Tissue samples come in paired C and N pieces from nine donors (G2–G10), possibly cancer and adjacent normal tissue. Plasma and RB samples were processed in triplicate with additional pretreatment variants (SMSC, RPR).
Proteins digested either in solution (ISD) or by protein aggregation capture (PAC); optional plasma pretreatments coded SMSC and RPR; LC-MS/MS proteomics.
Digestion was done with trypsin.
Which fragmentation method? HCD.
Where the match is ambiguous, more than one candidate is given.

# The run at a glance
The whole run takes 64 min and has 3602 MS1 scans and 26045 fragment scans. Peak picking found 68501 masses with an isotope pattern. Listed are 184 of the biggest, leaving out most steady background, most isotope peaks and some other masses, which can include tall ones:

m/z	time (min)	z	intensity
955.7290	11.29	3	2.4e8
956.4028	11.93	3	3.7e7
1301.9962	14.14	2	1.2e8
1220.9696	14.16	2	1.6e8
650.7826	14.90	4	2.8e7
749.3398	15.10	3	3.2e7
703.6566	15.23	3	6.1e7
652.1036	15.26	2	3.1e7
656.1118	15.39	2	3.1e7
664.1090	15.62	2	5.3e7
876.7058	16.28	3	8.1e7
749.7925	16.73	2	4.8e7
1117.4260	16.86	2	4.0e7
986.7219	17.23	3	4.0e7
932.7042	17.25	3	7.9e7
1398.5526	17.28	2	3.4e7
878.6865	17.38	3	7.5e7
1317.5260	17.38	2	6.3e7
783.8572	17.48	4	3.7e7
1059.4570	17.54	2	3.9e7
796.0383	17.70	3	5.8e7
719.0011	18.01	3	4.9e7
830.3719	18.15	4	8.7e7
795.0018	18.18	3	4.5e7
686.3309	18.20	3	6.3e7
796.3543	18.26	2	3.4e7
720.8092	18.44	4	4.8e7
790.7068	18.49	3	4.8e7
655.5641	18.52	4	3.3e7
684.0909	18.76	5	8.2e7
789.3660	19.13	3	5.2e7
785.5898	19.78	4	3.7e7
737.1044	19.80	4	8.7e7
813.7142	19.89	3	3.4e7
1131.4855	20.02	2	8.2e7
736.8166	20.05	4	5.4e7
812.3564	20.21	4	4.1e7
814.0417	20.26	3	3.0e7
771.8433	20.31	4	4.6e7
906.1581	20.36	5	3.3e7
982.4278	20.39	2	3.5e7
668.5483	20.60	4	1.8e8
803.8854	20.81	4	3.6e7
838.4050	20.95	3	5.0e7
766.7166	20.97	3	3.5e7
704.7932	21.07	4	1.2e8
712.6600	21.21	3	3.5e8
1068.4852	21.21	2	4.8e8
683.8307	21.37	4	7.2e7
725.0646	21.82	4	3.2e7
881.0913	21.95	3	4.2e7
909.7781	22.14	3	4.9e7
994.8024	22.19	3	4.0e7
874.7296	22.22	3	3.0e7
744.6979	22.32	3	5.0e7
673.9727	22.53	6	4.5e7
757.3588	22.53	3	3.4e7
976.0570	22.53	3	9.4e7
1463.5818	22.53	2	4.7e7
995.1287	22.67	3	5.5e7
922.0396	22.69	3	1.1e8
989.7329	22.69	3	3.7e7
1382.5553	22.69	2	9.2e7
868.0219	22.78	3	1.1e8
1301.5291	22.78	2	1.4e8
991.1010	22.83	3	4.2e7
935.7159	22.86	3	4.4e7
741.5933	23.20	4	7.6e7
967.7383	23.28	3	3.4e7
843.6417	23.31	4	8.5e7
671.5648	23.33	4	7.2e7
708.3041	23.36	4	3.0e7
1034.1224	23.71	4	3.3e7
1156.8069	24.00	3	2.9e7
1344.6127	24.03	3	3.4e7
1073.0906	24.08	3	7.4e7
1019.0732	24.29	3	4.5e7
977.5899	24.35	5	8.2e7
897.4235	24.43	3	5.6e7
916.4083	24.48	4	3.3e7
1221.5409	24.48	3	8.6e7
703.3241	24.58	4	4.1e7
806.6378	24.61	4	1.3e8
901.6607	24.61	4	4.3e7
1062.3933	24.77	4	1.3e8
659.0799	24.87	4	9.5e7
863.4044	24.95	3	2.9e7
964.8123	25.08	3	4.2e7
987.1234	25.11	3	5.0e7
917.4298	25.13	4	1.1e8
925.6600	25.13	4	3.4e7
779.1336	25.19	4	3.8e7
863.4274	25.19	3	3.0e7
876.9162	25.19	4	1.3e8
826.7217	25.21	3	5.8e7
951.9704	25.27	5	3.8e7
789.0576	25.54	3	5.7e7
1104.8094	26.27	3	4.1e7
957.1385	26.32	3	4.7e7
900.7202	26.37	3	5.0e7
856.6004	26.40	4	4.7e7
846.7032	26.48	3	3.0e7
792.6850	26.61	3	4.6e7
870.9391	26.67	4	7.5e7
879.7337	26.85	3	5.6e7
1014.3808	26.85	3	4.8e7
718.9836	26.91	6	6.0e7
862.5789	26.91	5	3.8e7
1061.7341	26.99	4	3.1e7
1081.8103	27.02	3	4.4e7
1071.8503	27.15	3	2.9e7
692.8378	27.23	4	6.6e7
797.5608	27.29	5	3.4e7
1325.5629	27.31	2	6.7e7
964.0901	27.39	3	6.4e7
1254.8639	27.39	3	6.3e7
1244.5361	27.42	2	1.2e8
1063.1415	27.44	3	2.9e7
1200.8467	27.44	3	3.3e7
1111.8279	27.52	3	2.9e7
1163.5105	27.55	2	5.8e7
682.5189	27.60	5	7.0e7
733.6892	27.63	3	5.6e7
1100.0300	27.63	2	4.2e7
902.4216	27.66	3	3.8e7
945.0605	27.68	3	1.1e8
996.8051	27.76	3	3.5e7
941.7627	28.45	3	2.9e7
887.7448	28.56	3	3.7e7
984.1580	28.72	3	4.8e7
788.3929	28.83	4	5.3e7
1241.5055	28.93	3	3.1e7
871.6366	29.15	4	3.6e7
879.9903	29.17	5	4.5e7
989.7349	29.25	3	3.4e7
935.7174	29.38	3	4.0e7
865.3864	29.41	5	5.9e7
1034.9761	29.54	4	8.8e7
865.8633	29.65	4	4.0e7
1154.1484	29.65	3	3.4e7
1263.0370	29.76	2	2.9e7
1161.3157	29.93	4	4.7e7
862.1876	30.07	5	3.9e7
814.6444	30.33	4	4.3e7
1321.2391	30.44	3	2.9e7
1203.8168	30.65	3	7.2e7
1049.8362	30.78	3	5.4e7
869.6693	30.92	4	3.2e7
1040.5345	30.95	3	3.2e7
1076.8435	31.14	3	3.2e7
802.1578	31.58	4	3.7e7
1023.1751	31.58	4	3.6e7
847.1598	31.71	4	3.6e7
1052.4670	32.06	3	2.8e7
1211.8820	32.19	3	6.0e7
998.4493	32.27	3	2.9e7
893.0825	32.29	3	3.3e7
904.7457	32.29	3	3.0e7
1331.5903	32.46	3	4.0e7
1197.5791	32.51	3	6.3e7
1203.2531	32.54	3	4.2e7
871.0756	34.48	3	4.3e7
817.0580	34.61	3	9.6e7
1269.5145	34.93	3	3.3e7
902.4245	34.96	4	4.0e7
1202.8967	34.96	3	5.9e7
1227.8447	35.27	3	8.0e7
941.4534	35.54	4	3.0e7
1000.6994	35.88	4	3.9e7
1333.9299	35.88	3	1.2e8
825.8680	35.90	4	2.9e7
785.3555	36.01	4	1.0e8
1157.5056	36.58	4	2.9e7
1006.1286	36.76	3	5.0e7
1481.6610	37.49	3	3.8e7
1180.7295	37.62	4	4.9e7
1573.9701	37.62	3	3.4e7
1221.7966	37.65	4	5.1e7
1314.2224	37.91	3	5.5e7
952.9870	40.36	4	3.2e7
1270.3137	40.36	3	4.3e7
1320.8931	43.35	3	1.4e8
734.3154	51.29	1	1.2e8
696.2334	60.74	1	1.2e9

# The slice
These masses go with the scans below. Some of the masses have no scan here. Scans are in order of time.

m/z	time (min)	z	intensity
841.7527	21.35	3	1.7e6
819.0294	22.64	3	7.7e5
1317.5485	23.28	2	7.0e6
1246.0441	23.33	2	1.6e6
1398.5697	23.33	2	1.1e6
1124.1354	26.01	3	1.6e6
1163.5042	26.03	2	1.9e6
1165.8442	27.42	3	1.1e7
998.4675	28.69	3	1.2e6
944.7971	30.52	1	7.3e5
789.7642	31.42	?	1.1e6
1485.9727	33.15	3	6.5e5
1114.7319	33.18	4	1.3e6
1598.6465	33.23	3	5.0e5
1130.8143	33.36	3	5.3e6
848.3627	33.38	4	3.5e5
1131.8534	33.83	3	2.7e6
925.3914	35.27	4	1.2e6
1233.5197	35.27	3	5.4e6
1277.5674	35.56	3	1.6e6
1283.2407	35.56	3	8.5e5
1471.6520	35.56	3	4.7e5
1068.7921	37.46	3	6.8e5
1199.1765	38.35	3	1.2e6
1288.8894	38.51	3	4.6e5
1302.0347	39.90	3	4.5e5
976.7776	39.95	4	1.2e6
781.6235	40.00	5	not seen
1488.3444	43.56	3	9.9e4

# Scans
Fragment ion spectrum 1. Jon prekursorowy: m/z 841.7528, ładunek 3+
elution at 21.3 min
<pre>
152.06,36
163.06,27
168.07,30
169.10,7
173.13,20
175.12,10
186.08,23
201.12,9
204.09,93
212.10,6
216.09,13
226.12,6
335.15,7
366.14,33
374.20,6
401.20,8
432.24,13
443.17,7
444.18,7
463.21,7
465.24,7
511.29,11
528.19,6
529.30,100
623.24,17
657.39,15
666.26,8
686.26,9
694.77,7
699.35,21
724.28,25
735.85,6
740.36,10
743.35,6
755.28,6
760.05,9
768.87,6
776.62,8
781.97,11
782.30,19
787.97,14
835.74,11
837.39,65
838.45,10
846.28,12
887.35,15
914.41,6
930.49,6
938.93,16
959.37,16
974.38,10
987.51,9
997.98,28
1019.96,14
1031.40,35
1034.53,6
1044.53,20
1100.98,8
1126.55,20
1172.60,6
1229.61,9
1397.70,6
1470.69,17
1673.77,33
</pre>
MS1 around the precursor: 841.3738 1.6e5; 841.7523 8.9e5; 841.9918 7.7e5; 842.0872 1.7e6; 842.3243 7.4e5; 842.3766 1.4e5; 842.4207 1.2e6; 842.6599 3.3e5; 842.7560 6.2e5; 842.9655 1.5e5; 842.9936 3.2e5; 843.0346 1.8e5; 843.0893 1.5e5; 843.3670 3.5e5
Matches:
1) KTGSPGGPGVSGGSPAGGAGGGSSGLPPSTK [90%]
Fragment matches: {"internal PGG": 212.10, "internal PAG": 226.12, "b4+": 374.20, "y4+": 432.24, "internal PGGPGV": 465.24, "y5-H2O+": 511.29, "y5+": 529.30, "y17++": 699.35, "b19++": 740.36, "b20++": 768.87, "prec-H2O+++": 835.74, "y10+": 930.49, "y11+": 987.51, "b26++": 997.98, "y12+": 1044.53, "b14+": 1126.55, "y14+": 1172.60, "y15+": 1229.61, "y17+": 1397.70}

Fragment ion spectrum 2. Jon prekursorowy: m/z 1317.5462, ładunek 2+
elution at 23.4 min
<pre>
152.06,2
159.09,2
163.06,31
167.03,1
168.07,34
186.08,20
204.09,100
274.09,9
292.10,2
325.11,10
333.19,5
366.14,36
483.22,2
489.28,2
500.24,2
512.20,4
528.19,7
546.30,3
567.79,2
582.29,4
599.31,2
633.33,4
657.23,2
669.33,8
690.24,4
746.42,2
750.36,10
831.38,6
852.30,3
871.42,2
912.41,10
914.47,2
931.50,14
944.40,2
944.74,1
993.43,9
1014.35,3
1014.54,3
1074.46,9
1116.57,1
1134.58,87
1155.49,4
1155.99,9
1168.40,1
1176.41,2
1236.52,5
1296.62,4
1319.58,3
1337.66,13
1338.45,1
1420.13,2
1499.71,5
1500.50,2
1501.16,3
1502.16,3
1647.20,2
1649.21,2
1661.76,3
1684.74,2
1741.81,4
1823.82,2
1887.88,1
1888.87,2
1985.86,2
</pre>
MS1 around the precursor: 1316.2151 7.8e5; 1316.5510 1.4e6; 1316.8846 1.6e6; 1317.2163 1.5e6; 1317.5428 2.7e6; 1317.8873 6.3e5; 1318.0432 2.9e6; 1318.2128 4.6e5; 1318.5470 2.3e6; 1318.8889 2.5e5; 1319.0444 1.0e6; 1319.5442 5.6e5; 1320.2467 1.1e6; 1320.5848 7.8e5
Matches:
1) ANLSGGVWK plus an N-glycan near 1703 Da; its composition is open [90%]
Fragment matches: {"Imm-W": 159.09, "HexNAc-2H2O oxonium": 168.07, "HexNAc-H2O oxonium": 186.08, "HexNAc oxonium": 204.09, "y2+": 333.19, "HexHexNAc oxonium": 366.14, "b6-NH3+": 483.22, "y4+": 489.28, "b6+": 500.24, "Hex2HexNAc oxonium": 528.19, "y5+": 546.30, "Y1++": 567.79, "b7-NH3+": 582.29, "b7+": 599.31, "y6+": 633.33, "Y2++": 669.33, "y7+": 746.42, "Y3++": 750.36, "Y4++": 831.38, "Y5++": 912.41, "Y0+": 931.50, "Y1+": 1134.58, "Y2+": 1337.66, "Y3+": 1499.71, "Y4+": 1661.76, "Y5+": 1823.82}

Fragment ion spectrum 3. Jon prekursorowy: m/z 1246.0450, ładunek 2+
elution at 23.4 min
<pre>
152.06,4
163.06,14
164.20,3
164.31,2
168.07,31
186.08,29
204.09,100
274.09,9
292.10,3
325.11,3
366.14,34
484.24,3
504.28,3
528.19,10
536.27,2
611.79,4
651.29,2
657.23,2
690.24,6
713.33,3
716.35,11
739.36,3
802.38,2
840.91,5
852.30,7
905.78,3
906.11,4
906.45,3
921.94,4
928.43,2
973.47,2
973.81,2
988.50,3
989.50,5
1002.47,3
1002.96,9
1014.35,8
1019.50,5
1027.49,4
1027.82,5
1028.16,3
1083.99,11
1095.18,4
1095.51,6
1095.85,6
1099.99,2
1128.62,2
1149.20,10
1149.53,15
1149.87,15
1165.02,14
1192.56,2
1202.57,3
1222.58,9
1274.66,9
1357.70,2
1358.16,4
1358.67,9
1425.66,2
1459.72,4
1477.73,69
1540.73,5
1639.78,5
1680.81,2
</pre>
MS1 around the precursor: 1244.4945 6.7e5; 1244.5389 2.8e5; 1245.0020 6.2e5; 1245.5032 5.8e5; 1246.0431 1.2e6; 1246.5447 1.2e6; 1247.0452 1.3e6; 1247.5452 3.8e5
Matches:
1) AAIPSALDTNSSK plus an N-glycan near 1216 Da; its composition is open [90%]
Fragment matches: {"HexNAc-2H2O oxonium": 168.07, "HexNAc-H2O oxonium": 186.08, "HexNAc oxonium": 204.09, "HexHexNAc oxonium": 366.14, "internal PSALD": 484.24, "Hex2HexNAc oxonium": 528.19, "y5+": 536.27, "y6+": 651.29, "Y1++": 739.36, "Y2++": 840.91, "Y3++": 921.94, "y10-NH3+": 1002.47, "Y4++": 1002.96, "y10+": 1019.50, "Y5++": 1083.99, "Y0+": 1274.66, "Y1+": 1477.73, "Y2+": 1680.81}

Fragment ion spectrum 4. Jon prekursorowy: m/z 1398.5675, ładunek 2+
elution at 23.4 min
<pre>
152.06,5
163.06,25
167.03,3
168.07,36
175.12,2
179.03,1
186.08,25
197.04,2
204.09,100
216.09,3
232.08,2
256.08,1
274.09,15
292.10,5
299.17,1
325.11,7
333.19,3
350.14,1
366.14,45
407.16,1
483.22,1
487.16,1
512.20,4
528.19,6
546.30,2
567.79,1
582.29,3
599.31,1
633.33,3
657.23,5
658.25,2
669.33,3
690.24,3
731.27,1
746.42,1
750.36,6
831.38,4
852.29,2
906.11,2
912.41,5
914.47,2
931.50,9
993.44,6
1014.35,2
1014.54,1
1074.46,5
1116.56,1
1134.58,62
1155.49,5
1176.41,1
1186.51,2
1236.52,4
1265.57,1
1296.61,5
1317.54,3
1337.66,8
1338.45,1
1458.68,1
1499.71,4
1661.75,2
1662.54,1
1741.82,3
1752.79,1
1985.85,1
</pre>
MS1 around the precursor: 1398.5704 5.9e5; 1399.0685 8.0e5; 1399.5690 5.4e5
Matches:
1) ANLSGGVWK plus an N-glycan near 1865 Da; its composition is open [90%]
Fragment matches: {"HexNAc-2H2O oxonium": 168.07, "HexNAc-H2O oxonium": 186.08, "HexNAc oxonium": 204.09, "b3+": 299.17, "y2+": 333.19, "HexHexNAc oxonium": 366.14, "b6-NH3+": 483.22, "Hex2HexNAc oxonium": 528.19, "y5+": 546.30, "Y1++": 567.79, "b7-NH3+": 582.29, "b7+": 599.31, "y6+": 633.33, "Y2++": 669.33, "y7+": 746.42, "Y3++": 750.36, "Y4++": 831.38, "Y5++": 912.41, "Y0+": 931.50, "Y1+": 1134.58, "Y2+": 1337.66, "Y3+": 1499.71, "Y4+": 1661.75}

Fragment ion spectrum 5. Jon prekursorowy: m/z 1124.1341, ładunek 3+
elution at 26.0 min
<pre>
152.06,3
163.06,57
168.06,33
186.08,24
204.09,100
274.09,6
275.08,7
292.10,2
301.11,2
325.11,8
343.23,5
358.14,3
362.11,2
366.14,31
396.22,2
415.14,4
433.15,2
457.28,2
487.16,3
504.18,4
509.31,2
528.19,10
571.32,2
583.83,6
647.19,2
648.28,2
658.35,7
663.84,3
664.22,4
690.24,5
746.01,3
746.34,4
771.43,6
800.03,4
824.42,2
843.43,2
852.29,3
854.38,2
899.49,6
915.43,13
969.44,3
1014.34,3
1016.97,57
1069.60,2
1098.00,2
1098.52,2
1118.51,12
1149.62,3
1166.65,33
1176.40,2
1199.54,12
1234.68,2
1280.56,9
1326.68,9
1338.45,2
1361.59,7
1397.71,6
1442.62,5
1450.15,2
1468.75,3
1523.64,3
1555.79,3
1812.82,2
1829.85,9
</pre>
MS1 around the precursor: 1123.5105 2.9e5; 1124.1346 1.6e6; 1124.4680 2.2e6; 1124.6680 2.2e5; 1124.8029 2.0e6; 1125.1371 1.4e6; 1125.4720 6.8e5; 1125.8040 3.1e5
Matches:
1) NC[Carbamidomethyl]SAAC[Carbamidomethyl]PGLQLSNNPVK with an N-glycan of about 1541 Da, composition not settled [90%]
Fragment matches: {"HexNAc-2H2O oxonium": 168.06, "HexNAc-H2O oxonium": 186.08, "HexNAc oxonium": 204.09, "b2+": 275.08, "y3+": 343.23, "b3+": 362.11, "HexHexNAc oxonium": 366.14, "internal PGLQ": 396.22, "b4-H2O+": 415.14, "b4+": 433.15, "y4+": 457.28, "b5-NH3+": 487.16, "b5+": 504.18, "internal PGLQL": 509.31, "Hex2HexNAc oxonium": 528.19, "y5+": 571.32, "y11++": 583.83, "b6-NH3+": 647.19, "y6+": 658.35, "y12++": 663.84, "b6+": 664.22, "Y2+++": 746.01, "Y2+++ isotope": 746.34, "y7+": 771.43, "Y3+++": 800.03, "y8+": 899.49, "Y0++": 915.43, "Y1++": 1016.97, "y10+": 1069.60, "Y2++": 1118.51, "y11-NH3+": 1149.62, "y11+": 1166.65, "Y3++": 1199.54, "Y4++": 1280.56, "y12+": 1326.68, "Y5++": 1361.59, "y13+": 1397.71, "y14+": 1468.75, "y15+": 1555.79, "Y0+": 1829.85}

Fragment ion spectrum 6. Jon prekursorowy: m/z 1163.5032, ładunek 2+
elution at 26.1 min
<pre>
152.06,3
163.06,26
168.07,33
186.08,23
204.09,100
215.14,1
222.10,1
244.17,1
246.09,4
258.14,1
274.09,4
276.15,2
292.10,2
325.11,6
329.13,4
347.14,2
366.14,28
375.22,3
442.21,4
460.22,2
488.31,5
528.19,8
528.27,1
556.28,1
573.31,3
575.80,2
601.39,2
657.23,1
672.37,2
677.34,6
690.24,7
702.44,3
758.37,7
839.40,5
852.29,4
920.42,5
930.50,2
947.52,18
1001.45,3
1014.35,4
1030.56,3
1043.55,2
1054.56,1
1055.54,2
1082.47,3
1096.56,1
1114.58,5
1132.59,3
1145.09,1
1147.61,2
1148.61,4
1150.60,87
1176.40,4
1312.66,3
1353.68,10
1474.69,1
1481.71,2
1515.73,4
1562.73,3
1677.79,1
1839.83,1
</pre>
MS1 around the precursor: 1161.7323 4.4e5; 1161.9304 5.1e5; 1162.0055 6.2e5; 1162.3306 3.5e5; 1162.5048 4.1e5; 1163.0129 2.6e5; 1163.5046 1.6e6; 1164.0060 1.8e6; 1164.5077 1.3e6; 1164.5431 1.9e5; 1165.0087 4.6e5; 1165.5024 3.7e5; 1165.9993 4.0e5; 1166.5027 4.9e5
Matches:
1) NMTLLVEK plus an N-glycan near 1378 Da; its composition is open [90%]
Fragment matches: {"HexNAc-2H2O oxonium": 168.07, "HexNAc-H2O oxonium": 186.08, "HexNAc oxonium": 204.09, "internal TL": 215.14, "b2+": 246.09, "y2-H2O+": 258.14, "y2+": 276.15, "b3-H2O+": 329.13, "b3+": 347.14, "HexHexNAc oxonium": 366.14, "y3+": 375.22, "b4-H2O+": 442.21, "b4+": 460.22, "y4+": 488.31, "Hex2HexNAc oxonium": 528.19, "b5-NH3+": 556.28, "b5+": 573.31, "Y1++": 575.80, "y5+": 601.39, "b6+": 672.37, "Y2++": 677.34, "y6+": 702.44, "Y3++": 758.37, "Y4++": 839.40, "Y5++": 920.42, "Y0+": 947.52, "Y1+": 1150.60, "Y2+": 1353.68, "Y3+": 1515.73, "Y4+": 1677.79, "Y5+": 1839.83}

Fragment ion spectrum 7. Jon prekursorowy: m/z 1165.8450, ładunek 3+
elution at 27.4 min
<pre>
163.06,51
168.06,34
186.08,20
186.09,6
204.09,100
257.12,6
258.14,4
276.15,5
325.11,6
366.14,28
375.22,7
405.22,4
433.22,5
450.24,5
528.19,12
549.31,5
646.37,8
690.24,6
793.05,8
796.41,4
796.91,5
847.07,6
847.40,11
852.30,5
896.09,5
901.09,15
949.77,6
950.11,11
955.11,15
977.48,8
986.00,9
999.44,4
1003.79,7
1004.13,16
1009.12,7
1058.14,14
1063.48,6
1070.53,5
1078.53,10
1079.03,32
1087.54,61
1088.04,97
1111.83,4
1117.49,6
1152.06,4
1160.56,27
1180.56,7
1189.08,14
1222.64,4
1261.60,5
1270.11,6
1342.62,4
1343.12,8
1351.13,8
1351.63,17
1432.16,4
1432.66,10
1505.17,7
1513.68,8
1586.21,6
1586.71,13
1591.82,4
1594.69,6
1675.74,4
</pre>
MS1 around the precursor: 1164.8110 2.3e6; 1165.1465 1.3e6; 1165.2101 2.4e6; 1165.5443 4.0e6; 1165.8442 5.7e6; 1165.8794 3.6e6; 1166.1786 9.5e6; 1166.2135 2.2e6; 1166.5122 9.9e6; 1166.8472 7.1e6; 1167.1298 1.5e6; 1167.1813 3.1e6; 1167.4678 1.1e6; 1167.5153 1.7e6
Matches:
1) QAIHVGN[Glycan:HexNAc2Hex6Fuc1]QTFNDGTIVEK [90%]
Fragment matches: {"HexNAc-2H2O oxonium": 168.06, "HexNAc-H2O oxonium": 186.08, "HexNAc oxonium": 204.09, "y2-H2O+": 258.14, "y2+": 276.15, "HexHexNAc oxonium": 366.14, "y3+": 375.22, "b4-NH3+": 433.22, "b4+": 450.24, "Hex2HexNAc oxonium": 528.19, "b5+": 549.31, "y6+": 646.37, "Y2+++": 793.05, "Y3+++": 847.07, "Y3+++ isotope": 847.40, "Y4+++": 901.09, "Y5+++": 955.11, "Y0++": 986.00, "b10-H2O+": 1078.53, "Y1++": 1087.54, "Y1++ isotope": 1088.04, "Y1+Fuc++": 1160.56, "Y2++": 1189.08, "Y3++": 1270.11, "Y4++": 1351.13, "Y4++ isotope": 1351.63, "Y5++": 1432.16, "Y5++ isotope": 1432.66}

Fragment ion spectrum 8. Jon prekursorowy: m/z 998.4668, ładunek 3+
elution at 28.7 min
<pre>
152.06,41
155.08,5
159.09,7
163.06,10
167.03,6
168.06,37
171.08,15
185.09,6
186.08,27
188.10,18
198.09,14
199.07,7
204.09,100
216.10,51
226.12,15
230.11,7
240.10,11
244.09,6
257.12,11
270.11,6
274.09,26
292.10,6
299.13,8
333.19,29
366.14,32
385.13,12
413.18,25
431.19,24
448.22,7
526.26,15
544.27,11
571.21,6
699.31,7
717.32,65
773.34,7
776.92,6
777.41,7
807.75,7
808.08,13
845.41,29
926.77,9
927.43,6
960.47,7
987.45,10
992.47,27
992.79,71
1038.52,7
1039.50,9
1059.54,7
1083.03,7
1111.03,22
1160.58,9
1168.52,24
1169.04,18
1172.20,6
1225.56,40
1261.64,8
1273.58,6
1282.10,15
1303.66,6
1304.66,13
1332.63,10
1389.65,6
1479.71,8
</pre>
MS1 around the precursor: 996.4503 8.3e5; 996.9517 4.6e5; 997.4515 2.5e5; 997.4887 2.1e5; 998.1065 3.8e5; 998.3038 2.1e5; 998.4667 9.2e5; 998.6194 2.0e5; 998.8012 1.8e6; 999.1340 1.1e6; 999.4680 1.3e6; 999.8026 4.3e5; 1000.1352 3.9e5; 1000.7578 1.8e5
Matches:
1) NTNTINN[Deamidated]GTQQQAQSMTTTIKPGDDWK [95%]
Fragment matches: {"internal PG": 155.08, "Imm-W": 159.09, "a2+": 188.10, "b2-H2O+": 198.09, "b2-NH3+": 199.07, "b2+": 216.10, "internal TQ": 230.11, "internal QQ": 257.12, "internal PGD": 270.11, "y2+": 333.19, "internal PGDD": 385.13, "b4-H2O+": 413.18, "b4+": 431.19, "y3+": 448.22, "b5-H2O+": 526.26, "b5+": 544.27, "internal PGDDW": 571.21, "y6-H2O+": 699.31, "y6+": 717.32, "b7+": 773.34, "y7+": 845.41, "y25+++": 926.77, "prec-H2O+++": 992.47, "prec-NH3+++": 992.79, "y9+": 1059.54, "y20++": 1111.03, "y10+": 1160.58, "y22++": 1225.56, "y11+": 1261.64, "b24++": 1273.58, "y23++": 1282.10, "y24++": 1332.63, "y25++": 1389.65, "y13+": 1479.71}

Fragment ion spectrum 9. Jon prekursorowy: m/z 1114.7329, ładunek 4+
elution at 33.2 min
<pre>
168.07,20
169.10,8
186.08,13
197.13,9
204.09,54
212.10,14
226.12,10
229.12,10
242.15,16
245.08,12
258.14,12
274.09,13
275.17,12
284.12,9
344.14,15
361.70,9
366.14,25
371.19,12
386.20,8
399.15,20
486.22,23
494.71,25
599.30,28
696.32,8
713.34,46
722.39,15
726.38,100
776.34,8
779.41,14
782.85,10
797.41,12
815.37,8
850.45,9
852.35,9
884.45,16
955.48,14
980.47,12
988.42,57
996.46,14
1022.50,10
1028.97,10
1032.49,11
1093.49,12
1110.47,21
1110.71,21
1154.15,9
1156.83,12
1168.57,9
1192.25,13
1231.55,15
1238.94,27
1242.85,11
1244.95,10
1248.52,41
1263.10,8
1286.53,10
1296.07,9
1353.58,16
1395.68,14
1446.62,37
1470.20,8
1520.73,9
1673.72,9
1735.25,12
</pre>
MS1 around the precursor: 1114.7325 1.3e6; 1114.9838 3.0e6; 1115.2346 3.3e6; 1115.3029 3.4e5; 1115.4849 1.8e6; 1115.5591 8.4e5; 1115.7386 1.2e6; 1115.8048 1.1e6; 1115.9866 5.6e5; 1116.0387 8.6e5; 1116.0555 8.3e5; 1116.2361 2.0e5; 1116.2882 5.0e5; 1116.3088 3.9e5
Matches:
1) AAVEDINPADDPNNQGEDEFEEAEQVREENLPDENEEQK [90%]
Fragment matches: {"internal PA": 169.10, "internal NP": 212.10, "internal VE": 229.12, "b3+": 242.15, "internal ED": 245.08, "y2-NH3+": 258.14, "y2+": 275.17, "internal PAD": 284.12, "internal VED": 344.14, "b4+": 371.19, "y3-H2O+": 386.20, "internal PADD": 399.15, "b5+": 486.22, "y8++": 494.71, "b6+": 599.30, "b7-NH3+": 696.32, "b7+": 713.34, "y6+": 776.34, "y13++": 815.37, "y8+": 988.42, "b10+": 996.46, "y17++": 1028.97, "y18++": 1093.49, "prec-NH3++++": 1110.47, "y29+++": 1154.15, "y20++": 1231.55, "y32+++": 1248.52, "y33+++": 1286.53, "y21++": 1296.07, "y22++": 1353.58, "y24++": 1446.62}

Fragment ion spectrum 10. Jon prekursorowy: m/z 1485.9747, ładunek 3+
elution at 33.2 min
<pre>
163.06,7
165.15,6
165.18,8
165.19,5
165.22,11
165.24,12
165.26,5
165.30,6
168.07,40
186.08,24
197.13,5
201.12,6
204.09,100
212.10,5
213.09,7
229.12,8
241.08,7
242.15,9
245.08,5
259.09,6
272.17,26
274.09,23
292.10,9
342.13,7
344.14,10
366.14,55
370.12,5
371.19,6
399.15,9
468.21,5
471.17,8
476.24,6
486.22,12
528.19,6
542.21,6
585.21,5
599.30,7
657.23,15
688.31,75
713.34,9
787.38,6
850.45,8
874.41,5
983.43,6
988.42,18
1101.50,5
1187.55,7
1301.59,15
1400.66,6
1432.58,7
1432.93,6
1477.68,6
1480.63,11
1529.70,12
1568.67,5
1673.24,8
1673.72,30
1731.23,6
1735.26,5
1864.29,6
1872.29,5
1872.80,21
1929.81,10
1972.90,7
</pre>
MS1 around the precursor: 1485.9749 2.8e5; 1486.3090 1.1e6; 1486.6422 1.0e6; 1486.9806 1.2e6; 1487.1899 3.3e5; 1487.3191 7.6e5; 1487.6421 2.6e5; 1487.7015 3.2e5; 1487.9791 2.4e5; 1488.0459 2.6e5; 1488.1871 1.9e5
Same neutral mass as scan 9, in a different charge state and at about the same time. Shared peaks include scan 9's b3+, b4+, b5+, b6+, b7+ and y8+.
Matches:
1) AAVEDINPADDPNNQGEDEFEEAEQVREENLPDENEEQK [60%]
Fragment matches: {"b3+": 242.15, "b4+": 371.19, "b5-H2O+": 468.21, "b5+": 486.22, "b6+": 599.30, "b7+": 713.34, "y8+": 988.42, "y9+": 1101.50, "y32++": 1872.29}

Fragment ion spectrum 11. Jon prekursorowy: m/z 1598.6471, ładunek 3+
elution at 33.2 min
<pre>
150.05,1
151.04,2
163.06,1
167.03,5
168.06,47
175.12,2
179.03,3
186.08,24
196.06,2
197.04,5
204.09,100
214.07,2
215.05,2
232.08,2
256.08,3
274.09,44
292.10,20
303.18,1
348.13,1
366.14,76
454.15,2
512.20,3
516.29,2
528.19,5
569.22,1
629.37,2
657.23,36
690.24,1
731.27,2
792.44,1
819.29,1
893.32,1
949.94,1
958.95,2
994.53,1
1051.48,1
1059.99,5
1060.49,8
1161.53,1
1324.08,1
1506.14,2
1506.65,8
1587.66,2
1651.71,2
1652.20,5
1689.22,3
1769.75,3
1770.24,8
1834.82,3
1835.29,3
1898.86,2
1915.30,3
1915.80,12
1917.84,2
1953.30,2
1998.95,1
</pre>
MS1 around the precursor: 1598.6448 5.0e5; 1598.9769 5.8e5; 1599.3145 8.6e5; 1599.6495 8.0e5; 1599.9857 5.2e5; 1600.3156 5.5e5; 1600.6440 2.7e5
Matches:
1) QDQC[Carbamidomethyl]IYN[Glycan:HexNAc5Hex7Fuc1NeuAc2]TTYLNVQR [90%]
Fragment matches: {"HexNAc-2H2O oxonium": 168.06, "y1+": 175.12, "HexNAc-H2O oxonium": 186.08, "HexNAc oxonium": 204.09, "NeuAc-H2O oxonium": 274.09, "NeuAc oxonium": 292.10, "y2+": 303.18, "HexHexNAc oxonium": 366.14, "HexHexNAcFuc oxonium": 512.20, "y4+": 516.29, "Hex2HexNAc oxonium": 528.19, "y5+": 629.37, "HexHexNAcNeuAc oxonium": 657.23, "y6+": 792.44, "y8+": 994.53, "Y1++": 1059.99, "Y1++ isotope": 1060.49, "Y2++": 1161.53}

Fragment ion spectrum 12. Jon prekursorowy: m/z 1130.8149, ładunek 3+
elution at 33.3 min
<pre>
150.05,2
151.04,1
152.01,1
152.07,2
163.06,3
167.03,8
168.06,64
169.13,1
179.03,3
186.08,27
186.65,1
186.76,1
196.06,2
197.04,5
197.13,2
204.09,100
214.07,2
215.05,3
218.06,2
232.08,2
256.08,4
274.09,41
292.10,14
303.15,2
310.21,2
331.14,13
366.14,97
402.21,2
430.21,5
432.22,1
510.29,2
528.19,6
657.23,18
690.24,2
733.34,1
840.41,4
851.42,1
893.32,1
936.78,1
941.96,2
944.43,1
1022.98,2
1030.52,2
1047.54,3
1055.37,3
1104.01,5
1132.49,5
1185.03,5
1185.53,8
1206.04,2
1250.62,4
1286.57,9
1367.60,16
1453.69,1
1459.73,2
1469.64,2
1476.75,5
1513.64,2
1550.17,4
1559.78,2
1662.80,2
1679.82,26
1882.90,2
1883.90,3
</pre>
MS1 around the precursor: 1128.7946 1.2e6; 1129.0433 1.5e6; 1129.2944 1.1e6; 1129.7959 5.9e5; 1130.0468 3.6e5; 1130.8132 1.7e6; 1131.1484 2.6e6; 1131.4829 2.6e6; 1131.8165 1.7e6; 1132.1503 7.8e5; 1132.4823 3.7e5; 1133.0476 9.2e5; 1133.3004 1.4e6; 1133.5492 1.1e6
Matches:
1) C[Carbamidomethyl]GLVPVLAENYN[Glycan:HexNAc4Hex5NeuAc1]K [90%]
Fragment matches: {"HexNAc-2H2O oxonium": 168.06, "internal VP-CO": 169.13, "HexNAc-H2O oxonium": 186.08, "internal VP": 197.13, "HexNAc oxonium": 204.09, "b2+": 218.06, "NeuAc-H2O oxonium": 274.09, "NeuAc oxonium": 292.10, "a3+": 303.15, "internal LVP": 310.21, "b3+": 331.14, "HexHexNAc oxonium": 366.14, "a4+": 402.21, "b4+": 430.21, "internal PVLAE": 510.29, "Hex2HexNAc oxonium": 528.19, "HexHexNAcNeuAc oxonium": 657.23, "Y1++": 840.41, "y7+": 851.42, "Y2++": 941.96, "Y3++": 1022.98, "y9-NH3+": 1030.52, "y9+": 1047.54, "Y4++": 1104.01, "Y5++": 1185.03, "Y5++ isotope": 1185.53, "Y0+": 1476.75, "Y1+": 1679.82, "Y2+": 1882.90, "Y2+ isotope": 1883.90}

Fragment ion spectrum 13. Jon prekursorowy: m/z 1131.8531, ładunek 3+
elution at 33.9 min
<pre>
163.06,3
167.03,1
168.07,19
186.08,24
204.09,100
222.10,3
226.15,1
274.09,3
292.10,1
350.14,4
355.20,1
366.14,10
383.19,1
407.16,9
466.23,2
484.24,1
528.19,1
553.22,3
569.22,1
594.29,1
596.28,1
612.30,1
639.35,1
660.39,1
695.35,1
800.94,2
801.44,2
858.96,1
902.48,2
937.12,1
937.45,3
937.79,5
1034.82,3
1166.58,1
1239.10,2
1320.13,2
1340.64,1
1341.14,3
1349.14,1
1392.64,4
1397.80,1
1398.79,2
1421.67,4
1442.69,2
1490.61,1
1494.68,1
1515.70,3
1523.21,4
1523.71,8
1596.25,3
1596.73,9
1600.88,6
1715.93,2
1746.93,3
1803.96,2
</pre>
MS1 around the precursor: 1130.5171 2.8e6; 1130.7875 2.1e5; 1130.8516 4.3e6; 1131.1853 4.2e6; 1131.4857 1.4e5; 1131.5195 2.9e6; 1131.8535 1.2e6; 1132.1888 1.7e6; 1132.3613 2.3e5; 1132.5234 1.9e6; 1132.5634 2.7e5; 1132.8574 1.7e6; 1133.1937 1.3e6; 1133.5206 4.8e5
Matches: not identified

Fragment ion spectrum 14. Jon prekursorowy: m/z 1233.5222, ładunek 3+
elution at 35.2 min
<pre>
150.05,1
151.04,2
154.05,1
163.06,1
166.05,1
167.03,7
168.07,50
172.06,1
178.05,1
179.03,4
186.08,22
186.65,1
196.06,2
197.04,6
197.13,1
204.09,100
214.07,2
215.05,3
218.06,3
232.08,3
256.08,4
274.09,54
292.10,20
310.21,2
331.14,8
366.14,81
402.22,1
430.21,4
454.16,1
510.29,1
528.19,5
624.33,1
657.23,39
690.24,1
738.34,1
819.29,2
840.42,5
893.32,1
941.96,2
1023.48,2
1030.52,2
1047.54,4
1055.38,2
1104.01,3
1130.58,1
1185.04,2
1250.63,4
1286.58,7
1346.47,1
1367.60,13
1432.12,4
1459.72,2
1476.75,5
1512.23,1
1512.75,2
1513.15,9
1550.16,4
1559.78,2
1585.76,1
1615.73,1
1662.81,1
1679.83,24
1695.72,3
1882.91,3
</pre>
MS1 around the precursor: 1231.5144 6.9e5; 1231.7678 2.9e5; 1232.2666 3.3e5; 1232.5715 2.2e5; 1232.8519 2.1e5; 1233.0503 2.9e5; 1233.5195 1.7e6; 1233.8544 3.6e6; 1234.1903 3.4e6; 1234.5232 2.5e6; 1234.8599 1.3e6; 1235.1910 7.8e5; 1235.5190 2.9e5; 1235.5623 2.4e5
Matches:
1) C[Carbamidomethyl]GLVPVLAENYNK plus an N-glycan near 2222 Da; its composition is open [90%]
Fragment matches: {"HexNAc-2H2O oxonium": 168.07, "HexNAc-H2O oxonium": 186.08, "internal VP": 197.13, "HexNAc oxonium": 204.09, "b2+": 218.06, "NeuAc-H2O oxonium": 274.09, "NeuAc oxonium": 292.10, "internal LVP": 310.21, "b3+": 331.14, "HexHexNAc oxonium": 366.14, "a4+": 402.22, "b4+": 430.21, "internal PVLAE": 510.29, "Hex2HexNAc oxonium": 528.19, "internal PVLAEN": 624.33, "HexHexNAcNeuAc oxonium": 657.23, "y6+": 738.34, "Y1++": 840.42, "Y2++": 941.96, "y9-NH3+": 1030.52, "y9+": 1047.54, "Y4++": 1104.01, "Y5++": 1185.04, "Y0+": 1476.75, "Y1+": 1679.83, "Y2+": 1882.91}

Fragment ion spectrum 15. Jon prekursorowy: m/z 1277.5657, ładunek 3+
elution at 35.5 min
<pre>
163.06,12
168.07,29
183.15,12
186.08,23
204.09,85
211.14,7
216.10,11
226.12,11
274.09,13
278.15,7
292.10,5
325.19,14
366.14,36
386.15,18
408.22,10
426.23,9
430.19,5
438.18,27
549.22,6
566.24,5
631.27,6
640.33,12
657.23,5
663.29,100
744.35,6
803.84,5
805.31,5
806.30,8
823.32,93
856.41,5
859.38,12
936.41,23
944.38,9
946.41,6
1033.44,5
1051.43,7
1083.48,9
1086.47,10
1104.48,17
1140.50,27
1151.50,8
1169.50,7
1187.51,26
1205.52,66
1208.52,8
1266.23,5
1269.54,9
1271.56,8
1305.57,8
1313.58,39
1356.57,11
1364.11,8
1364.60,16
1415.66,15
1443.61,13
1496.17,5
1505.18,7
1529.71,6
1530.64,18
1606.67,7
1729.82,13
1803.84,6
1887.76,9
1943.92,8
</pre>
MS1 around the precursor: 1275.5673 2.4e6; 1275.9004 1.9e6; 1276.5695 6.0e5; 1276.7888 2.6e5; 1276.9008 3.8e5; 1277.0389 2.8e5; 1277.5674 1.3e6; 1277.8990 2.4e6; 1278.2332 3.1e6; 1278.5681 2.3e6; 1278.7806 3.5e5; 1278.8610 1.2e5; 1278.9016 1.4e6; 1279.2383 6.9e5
Matches:
1) VGSQGSDLDSSATPINTVDVNNESSSEGFIC[Carbamidomethyl]PQC[Carbamidomethyl]MK [99%]
Fragment matches: {"internal PI-CO": 183.15, "internal PI": 211.14, "internal SQ": 216.10, "b3-H2O+": 226.12, "y2+": 278.15, "internal PIN": 325.19, "internal C[Carbamidomethyl]PQ": 386.15, "internal TPIN": 426.23, "internal NTVD": 430.19, "y3+": 438.18, "y4-NH3+": 549.22, "y4+": 566.24, "b7+": 631.27, "internal PINTVD": 640.33, "y5+": 663.29, "b8+": 744.35, "y6-NH3+": 806.30, "y6+": 823.32, "b9+": 859.38, "y7+": 936.41, "y16++": 944.38, "b10+": 946.41, "b11+": 1033.44, "y18++": 1051.43, "y8+": 1083.48, "b12-H2O+": 1086.47, "b12+": 1104.48, "y9+": 1140.50, "b13-H2O+": 1187.51, "b13+": 1205.52, "y21++": 1208.52, "y10+": 1269.54, "prec-H2O+++": 1271.56, "y23++": 1313.58, "y11+": 1356.57, "y24++": 1364.11, "y24++ isotope": 1364.60, "b15+": 1415.66, "y12+": 1443.61, "b16+": 1529.71, "y13+": 1530.64, "b18+": 1729.82, "y16+": 1887.76, "b20+": 1943.92}

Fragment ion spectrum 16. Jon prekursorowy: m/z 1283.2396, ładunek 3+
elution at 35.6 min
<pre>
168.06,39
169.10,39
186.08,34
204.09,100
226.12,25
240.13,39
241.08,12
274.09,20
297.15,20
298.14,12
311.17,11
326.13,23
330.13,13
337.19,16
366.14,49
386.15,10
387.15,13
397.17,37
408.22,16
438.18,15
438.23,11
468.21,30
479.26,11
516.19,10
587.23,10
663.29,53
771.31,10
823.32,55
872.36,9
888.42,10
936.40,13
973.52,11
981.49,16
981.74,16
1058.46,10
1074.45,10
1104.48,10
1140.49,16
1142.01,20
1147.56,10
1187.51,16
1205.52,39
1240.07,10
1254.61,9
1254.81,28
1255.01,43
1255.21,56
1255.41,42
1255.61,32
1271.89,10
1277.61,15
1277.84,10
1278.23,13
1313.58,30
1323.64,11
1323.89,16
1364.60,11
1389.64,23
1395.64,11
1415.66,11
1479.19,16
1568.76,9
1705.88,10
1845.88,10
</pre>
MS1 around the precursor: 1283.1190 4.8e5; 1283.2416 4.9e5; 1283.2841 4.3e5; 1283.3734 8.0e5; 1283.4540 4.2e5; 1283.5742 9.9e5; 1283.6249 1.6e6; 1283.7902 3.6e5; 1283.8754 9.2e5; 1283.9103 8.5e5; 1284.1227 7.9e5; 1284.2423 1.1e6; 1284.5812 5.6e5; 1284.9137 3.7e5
Matches:
1) VGSQGSDLDSSATP[Oxidation]INTVDVNNESSSEGFIC[Carbamidomethyl]PQC[Carbamidomethyl]MK isolated at M+1 [50%]
Fragment matches: {"b3-H2O+": 226.12, "y3+": 438.18, "y5+": 663.29, "y6+": 823.32, "y7+": 936.40, "b12+": 1104.48, "y9+": 1140.49, "b13-H2O+": 1187.51, "b13+": 1205.52}

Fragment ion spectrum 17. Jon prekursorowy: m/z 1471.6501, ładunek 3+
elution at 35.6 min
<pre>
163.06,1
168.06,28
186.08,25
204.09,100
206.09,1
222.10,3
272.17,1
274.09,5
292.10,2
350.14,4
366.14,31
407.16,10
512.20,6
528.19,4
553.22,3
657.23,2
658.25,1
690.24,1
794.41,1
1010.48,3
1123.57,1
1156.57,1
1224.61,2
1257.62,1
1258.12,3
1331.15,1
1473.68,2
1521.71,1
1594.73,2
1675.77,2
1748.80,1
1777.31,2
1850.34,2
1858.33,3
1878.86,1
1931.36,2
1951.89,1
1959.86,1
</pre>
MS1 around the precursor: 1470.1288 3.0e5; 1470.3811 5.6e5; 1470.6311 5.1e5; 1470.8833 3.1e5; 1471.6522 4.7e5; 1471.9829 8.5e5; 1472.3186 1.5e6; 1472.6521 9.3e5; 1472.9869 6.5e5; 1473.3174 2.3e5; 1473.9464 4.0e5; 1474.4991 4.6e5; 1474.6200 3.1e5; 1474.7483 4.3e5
Matches: no reliable match

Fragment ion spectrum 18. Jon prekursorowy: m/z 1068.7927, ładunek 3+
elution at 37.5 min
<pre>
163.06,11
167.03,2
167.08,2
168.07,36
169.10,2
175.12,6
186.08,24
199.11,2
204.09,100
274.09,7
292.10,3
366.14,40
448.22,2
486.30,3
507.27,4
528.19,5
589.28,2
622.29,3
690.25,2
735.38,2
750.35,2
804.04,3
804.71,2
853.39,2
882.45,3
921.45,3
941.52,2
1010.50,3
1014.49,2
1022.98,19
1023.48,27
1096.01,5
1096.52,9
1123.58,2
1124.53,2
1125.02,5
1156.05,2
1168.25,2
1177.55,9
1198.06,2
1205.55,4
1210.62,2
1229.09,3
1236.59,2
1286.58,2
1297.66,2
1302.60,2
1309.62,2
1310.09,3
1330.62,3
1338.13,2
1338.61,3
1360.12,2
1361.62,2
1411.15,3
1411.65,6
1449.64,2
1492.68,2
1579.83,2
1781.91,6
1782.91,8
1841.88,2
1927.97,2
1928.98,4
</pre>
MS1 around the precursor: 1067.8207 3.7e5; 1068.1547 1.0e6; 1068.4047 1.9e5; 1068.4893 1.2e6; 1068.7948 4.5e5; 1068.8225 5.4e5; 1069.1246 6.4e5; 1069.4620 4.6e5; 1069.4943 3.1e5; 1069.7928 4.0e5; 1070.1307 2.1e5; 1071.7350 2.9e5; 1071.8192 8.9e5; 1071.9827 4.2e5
Matches:
1) TPMTNSSIQFLDNAFR with an N-glycan of about 1362 Da, composition not settled [90%]
Fragment matches: {"HexNAc-2H2O oxonium": 168.07, "y1+": 175.12, "HexNAc-H2O oxonium": 186.08, "b2+": 199.11, "HexNAc oxonium": 204.09, "HexHexNAc oxonium": 366.14, "y4+": 507.27, "Hex2HexNAc oxonium": 528.19, "y5+": 622.29, "y6+": 735.38, "Y3+++": 804.04, "y7+": 882.45, "Y0++": 921.45, "y8+": 1010.50, "Y1++": 1022.98, "Y1++ isotope": 1023.48, "Y1+Fuc++": 1096.01, "Y1+Fuc++ isotope": 1096.52, "y9+": 1123.58, "Y2++": 1124.53, "Y2++ isotope": 1125.02, "Y3++": 1205.55, "y10+": 1210.62, "Y4++": 1286.58, "y11+": 1297.66, "Y0+": 1841.88}

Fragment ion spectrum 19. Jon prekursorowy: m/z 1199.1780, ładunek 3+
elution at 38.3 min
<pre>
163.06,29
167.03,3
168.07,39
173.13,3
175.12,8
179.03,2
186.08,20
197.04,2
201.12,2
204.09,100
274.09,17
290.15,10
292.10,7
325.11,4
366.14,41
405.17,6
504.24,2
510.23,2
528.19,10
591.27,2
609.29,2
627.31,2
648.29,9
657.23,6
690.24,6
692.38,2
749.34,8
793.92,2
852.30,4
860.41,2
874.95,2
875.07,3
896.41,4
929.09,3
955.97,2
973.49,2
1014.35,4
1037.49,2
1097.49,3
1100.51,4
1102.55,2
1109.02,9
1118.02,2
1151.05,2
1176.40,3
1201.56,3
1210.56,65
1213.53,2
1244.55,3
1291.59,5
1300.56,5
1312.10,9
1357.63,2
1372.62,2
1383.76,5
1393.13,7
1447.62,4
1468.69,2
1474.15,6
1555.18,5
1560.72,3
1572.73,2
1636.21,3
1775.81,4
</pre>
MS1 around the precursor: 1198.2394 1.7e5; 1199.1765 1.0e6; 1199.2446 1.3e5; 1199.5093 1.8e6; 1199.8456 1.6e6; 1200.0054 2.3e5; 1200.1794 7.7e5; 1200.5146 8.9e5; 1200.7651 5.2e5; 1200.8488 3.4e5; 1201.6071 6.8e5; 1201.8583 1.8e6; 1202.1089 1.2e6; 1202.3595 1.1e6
Matches:
1) SLGSGGSVSQLFSNFTGSVDDR carrying about 1378 Da of N-glycan of unsettled composition [90%]
Fragment matches: {"HexNAc-2H2O oxonium": 168.07, "a2+": 173.13, "y1+": 175.12, "HexNAc-H2O oxonium": 186.08, "b2+": 201.12, "HexNAc oxonium": 204.09, "y2+": 290.15, "HexHexNAc oxonium": 366.14, "y3+": 405.17, "y4+": 504.24, "Hex2HexNAc oxonium": 528.19, "y5+": 591.27, "b8-H2O+": 627.31, "y6+": 648.29, "y7+": 749.34, "b10+": 860.41, "Y2+++": 875.07, "y8+": 896.41, "Y3+++": 929.09, "b11+": 973.49, "y10+": 1097.49, "b12-H2O+": 1102.55, "Y0++": 1109.02, "Y1++": 1210.56, "y11+": 1244.55, "Y2++": 1312.10, "y12+": 1357.63, "Y3++": 1393.13, "b15+": 1468.69, "Y4++": 1474.15, "Y5++": 1555.18, "y14+": 1572.73}

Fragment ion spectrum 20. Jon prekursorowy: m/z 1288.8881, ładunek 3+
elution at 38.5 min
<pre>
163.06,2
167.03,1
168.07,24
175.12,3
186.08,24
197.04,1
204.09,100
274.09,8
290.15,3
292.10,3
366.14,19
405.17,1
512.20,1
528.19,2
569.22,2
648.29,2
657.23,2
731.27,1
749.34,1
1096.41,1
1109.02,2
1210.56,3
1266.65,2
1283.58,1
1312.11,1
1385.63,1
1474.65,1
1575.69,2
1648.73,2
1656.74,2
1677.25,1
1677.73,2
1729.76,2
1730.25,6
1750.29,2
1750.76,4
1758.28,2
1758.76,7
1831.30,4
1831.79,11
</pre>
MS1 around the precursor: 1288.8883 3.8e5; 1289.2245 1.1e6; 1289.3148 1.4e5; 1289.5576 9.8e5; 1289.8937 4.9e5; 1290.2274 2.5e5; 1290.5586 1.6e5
Matches:
1) SLGSGGSVSQLFSNFTGSVDDR with an N-glycan of about 1648 Da, composition not settled [90%]
Fragment matches: {"HexNAc-2H2O oxonium": 168.07, "y1+": 175.12, "HexNAc-H2O oxonium": 186.08, "HexNAc oxonium": 204.09, "y2+": 290.15, "HexHexNAc oxonium": 366.14, "y3+": 405.17, "HexHexNAcFuc oxonium": 512.20, "Hex2HexNAc oxonium": 528.19, "y6+": 648.29, "y7+": 749.34, "Y0++": 1109.02, "Y1++": 1210.56, "Y1+Fuc++": 1283.58, "Y2++": 1312.11}

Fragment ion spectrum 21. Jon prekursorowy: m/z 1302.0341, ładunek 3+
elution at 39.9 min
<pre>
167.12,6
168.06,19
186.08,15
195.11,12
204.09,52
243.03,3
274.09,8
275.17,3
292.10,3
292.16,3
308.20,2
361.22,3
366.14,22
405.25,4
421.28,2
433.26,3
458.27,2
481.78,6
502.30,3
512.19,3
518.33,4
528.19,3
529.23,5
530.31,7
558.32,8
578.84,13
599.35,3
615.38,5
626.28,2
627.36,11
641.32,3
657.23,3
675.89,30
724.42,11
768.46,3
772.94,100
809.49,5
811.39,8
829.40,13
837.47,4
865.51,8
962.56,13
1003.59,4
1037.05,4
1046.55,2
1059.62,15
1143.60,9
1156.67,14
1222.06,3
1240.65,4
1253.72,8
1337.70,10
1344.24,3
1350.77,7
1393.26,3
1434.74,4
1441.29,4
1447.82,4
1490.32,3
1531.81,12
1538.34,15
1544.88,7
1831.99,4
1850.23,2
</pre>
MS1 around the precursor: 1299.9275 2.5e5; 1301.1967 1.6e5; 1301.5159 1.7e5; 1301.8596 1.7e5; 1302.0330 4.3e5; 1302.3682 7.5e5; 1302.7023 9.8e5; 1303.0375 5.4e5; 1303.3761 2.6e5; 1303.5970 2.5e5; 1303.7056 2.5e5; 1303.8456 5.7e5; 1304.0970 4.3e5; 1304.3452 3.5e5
Matches:
1) ALEQQASTPPPPPPPPLLPGSSAEPPPPPPPPPLPSVGAK [90%]
Fragment matches: {"b2-H2O+": 167.12, "internal PP": 195.11, "y3+": 275.17, "internal PPP": 292.16, "internal PPL": 308.20, "internal PPPL": 405.25, "internal PPLL": 421.28, "y9++": 433.26, "y10++": 481.78, "internal PPPPL": 502.30, "internal PPPLL": 518.33, "internal PGSSAE": 529.23, "y11++": 530.31, "y6+": 558.32, "y12++": 578.84, "internal PPPPPL": 599.35, "internal PPPPLL": 615.38, "y13++": 627.36, "b6+": 641.32, "y14++": 675.89, "y15++": 724.42, "y8+": 768.46, "y16++": 772.94, "b8-H2O+": 811.39, "b8+": 829.40, "y17++": 837.47, "y9+": 865.51, "y10+": 962.56, "y22++": 1037.05, "y11+": 1059.62, "y12+": 1156.67, "y38+++": 1240.65, "y13+": 1253.72, "y28++": 1344.24, "y14+": 1350.77, "y30++": 1441.29, "y15+": 1447.82, "y32++": 1538.34, "y16+": 1544.88, "b18+": 1831.99}

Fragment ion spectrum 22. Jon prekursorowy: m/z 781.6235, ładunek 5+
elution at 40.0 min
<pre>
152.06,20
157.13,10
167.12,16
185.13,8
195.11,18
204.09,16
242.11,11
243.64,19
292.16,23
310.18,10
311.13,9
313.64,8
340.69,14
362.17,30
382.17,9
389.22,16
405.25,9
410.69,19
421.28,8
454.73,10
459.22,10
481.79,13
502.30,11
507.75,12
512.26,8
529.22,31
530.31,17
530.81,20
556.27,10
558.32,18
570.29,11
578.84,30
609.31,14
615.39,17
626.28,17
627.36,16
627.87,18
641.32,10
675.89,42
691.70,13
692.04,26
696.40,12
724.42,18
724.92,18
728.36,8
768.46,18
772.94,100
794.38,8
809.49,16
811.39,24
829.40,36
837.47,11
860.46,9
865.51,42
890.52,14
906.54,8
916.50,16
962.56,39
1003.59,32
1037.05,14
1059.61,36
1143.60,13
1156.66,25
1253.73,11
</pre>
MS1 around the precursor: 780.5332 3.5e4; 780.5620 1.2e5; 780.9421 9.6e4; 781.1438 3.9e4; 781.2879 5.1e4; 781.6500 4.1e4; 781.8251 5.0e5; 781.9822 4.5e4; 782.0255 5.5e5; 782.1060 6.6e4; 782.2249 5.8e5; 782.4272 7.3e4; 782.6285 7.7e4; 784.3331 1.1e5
Same neutral mass as scan 21, at another charge and at about the same time. Shared peaks include that scan's y12++, y13+, y13++, y14++, y15++, y16++, y17++ and y22++.
Matches:
1) ALEQQASTPPPPPPPPLLPGSSAEPPPPPPPPPLPSVGAK [90%]
Fragment matches: {"a2+": 157.13, "b2-H2O+": 167.12, "b2+": 185.13, "internal PP": 195.11, "internal PGS": 242.11, "internal PPP": 292.16, "internal PPPP": 389.22, "internal PPPL": 405.25, "internal PPLL": 421.28, "y10++": 481.79, "internal PPPPL": 502.30, "internal PGSSAE": 529.22, "y11++": 530.31, "y11++ isotope": 530.81, "y6+": 558.32, "b5+": 570.29, "y12++": 578.84, "internal PPPPLL": 615.39, "y13++": 627.36, "y13++ isotope": 627.87, "b6+": 641.32, "y14++": 675.89, "y15++": 724.42, "y15++ isotope": 724.92, "b7+": 728.36, "y8+": 768.46, "y16++": 772.94, "b8-H2O+": 811.39, "b8+": 829.40, "y17++": 837.47, "y9+": 865.51, "y19++": 916.50, "y10+": 962.56, "y22++": 1037.05, "y11+": 1059.61, "y12+": 1156.66, "y13+": 1253.73}

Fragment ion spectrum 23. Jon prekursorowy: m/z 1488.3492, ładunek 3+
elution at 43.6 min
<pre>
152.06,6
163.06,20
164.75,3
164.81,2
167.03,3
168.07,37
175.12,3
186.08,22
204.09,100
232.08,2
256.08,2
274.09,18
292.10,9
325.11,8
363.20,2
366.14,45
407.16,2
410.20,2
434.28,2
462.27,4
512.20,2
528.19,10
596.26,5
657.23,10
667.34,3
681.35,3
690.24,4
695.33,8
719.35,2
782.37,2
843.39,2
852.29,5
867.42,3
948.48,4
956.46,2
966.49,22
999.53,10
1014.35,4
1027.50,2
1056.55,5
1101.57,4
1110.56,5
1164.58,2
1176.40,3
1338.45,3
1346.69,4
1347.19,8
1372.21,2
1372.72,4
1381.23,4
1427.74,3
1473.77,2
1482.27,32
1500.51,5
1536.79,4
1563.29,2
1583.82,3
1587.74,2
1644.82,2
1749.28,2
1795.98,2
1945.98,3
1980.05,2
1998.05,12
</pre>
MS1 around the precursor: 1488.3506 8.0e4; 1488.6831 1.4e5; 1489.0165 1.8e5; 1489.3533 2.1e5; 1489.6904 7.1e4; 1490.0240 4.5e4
Matches: no peptide assigned

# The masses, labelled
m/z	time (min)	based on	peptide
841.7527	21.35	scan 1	KTGSPGGPGVSGGSPAGGAGGGSSGLPPSTK
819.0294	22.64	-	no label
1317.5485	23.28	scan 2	ANLSGGVWK with an N-glycan of about 1703 Da, composition not settled
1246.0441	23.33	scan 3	AAIPSALDTNSSK with an N-glycan of about 1216 Da, composition not settled
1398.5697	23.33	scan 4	ANLSGGVWK with an N-glycan of about 1865 Da, composition not settled
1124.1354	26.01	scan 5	NC[Carbamidomethyl]SAAC[Carbamidomethyl]PGLQLSNNPVK plus an N-glycan near 1541 Da; its composition is open
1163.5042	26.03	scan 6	NMTLLVEK, glycosylated (about 1378 Da of glycan, composition uncertain)
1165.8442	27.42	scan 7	QAIHVGN[Glycan:HexNAc2Hex6Fuc1]QTFNDGTIVEK
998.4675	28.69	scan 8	NTNTINN[Deamidated]GTQQQAQSMTTTIKPGDDWK
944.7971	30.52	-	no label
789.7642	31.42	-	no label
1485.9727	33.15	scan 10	AAVEDINPADDPNNQGEDEFEEAEQVREENLPDENEEQK (uncertain)
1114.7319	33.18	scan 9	AAVEDINPADDPNNQGEDEFEEAEQVREENLPDENEEQK
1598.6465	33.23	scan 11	QDQC[Carbamidomethyl]IYN[Glycan:HexNAc5Hex7Fuc1NeuAc2]TTYLNVQR
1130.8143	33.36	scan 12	C[Carbamidomethyl]GLVPVLAENYN[Glycan:HexNAc4Hex5NeuAc1]K
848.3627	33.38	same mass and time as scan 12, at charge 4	C[Carbamidomethyl]GLVPVLAENYN[Glycan:HexNAc4Hex5NeuAc1]K
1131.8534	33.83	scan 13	no label
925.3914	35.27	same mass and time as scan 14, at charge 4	C[Carbamidomethyl]GLVPVLAENYNK plus an N-glycan near 2222 Da; its composition is open
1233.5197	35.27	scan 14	C[Carbamidomethyl]GLVPVLAENYNK with an N-glycan of about 2222 Da, composition not settled
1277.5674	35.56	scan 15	VGSQGSDLDSSATPINTVDVNNESSSEGFIC[Carbamidomethyl]PQC[Carbamidomethyl]MK
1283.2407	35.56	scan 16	VGSQGSDLDSSATP[Oxidation]INTVDVNNESSSEGFIC[Carbamidomethyl]PQC[Carbamidomethyl]MK isolated at M+1 (uncertain)
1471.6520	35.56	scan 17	no label
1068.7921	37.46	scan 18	TPMTNSSIQFLDNAFR carrying about 1362 Da of N-glycan of unsettled composition
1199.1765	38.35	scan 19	SLGSGGSVSQLFSNFTGSVDDR plus an N-glycan near 1378 Da; its composition is open
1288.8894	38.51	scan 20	SLGSGGSVSQLFSNFTGSVDDR carrying about 1648 Da of N-glycan of unsettled composition
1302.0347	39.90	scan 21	ALEQQASTPPPPPPPPLLPGSSAEPPPPPPPPPLPSVGAK
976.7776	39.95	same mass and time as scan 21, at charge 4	ALEQQASTPPPPPPPPLLPGSSAEPPPPPPPPPLPSVGAK
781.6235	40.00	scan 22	ALEQQASTPPPPPPPPLLPGSSAEPPPPPPPPPLPSVGAK
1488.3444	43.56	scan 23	no label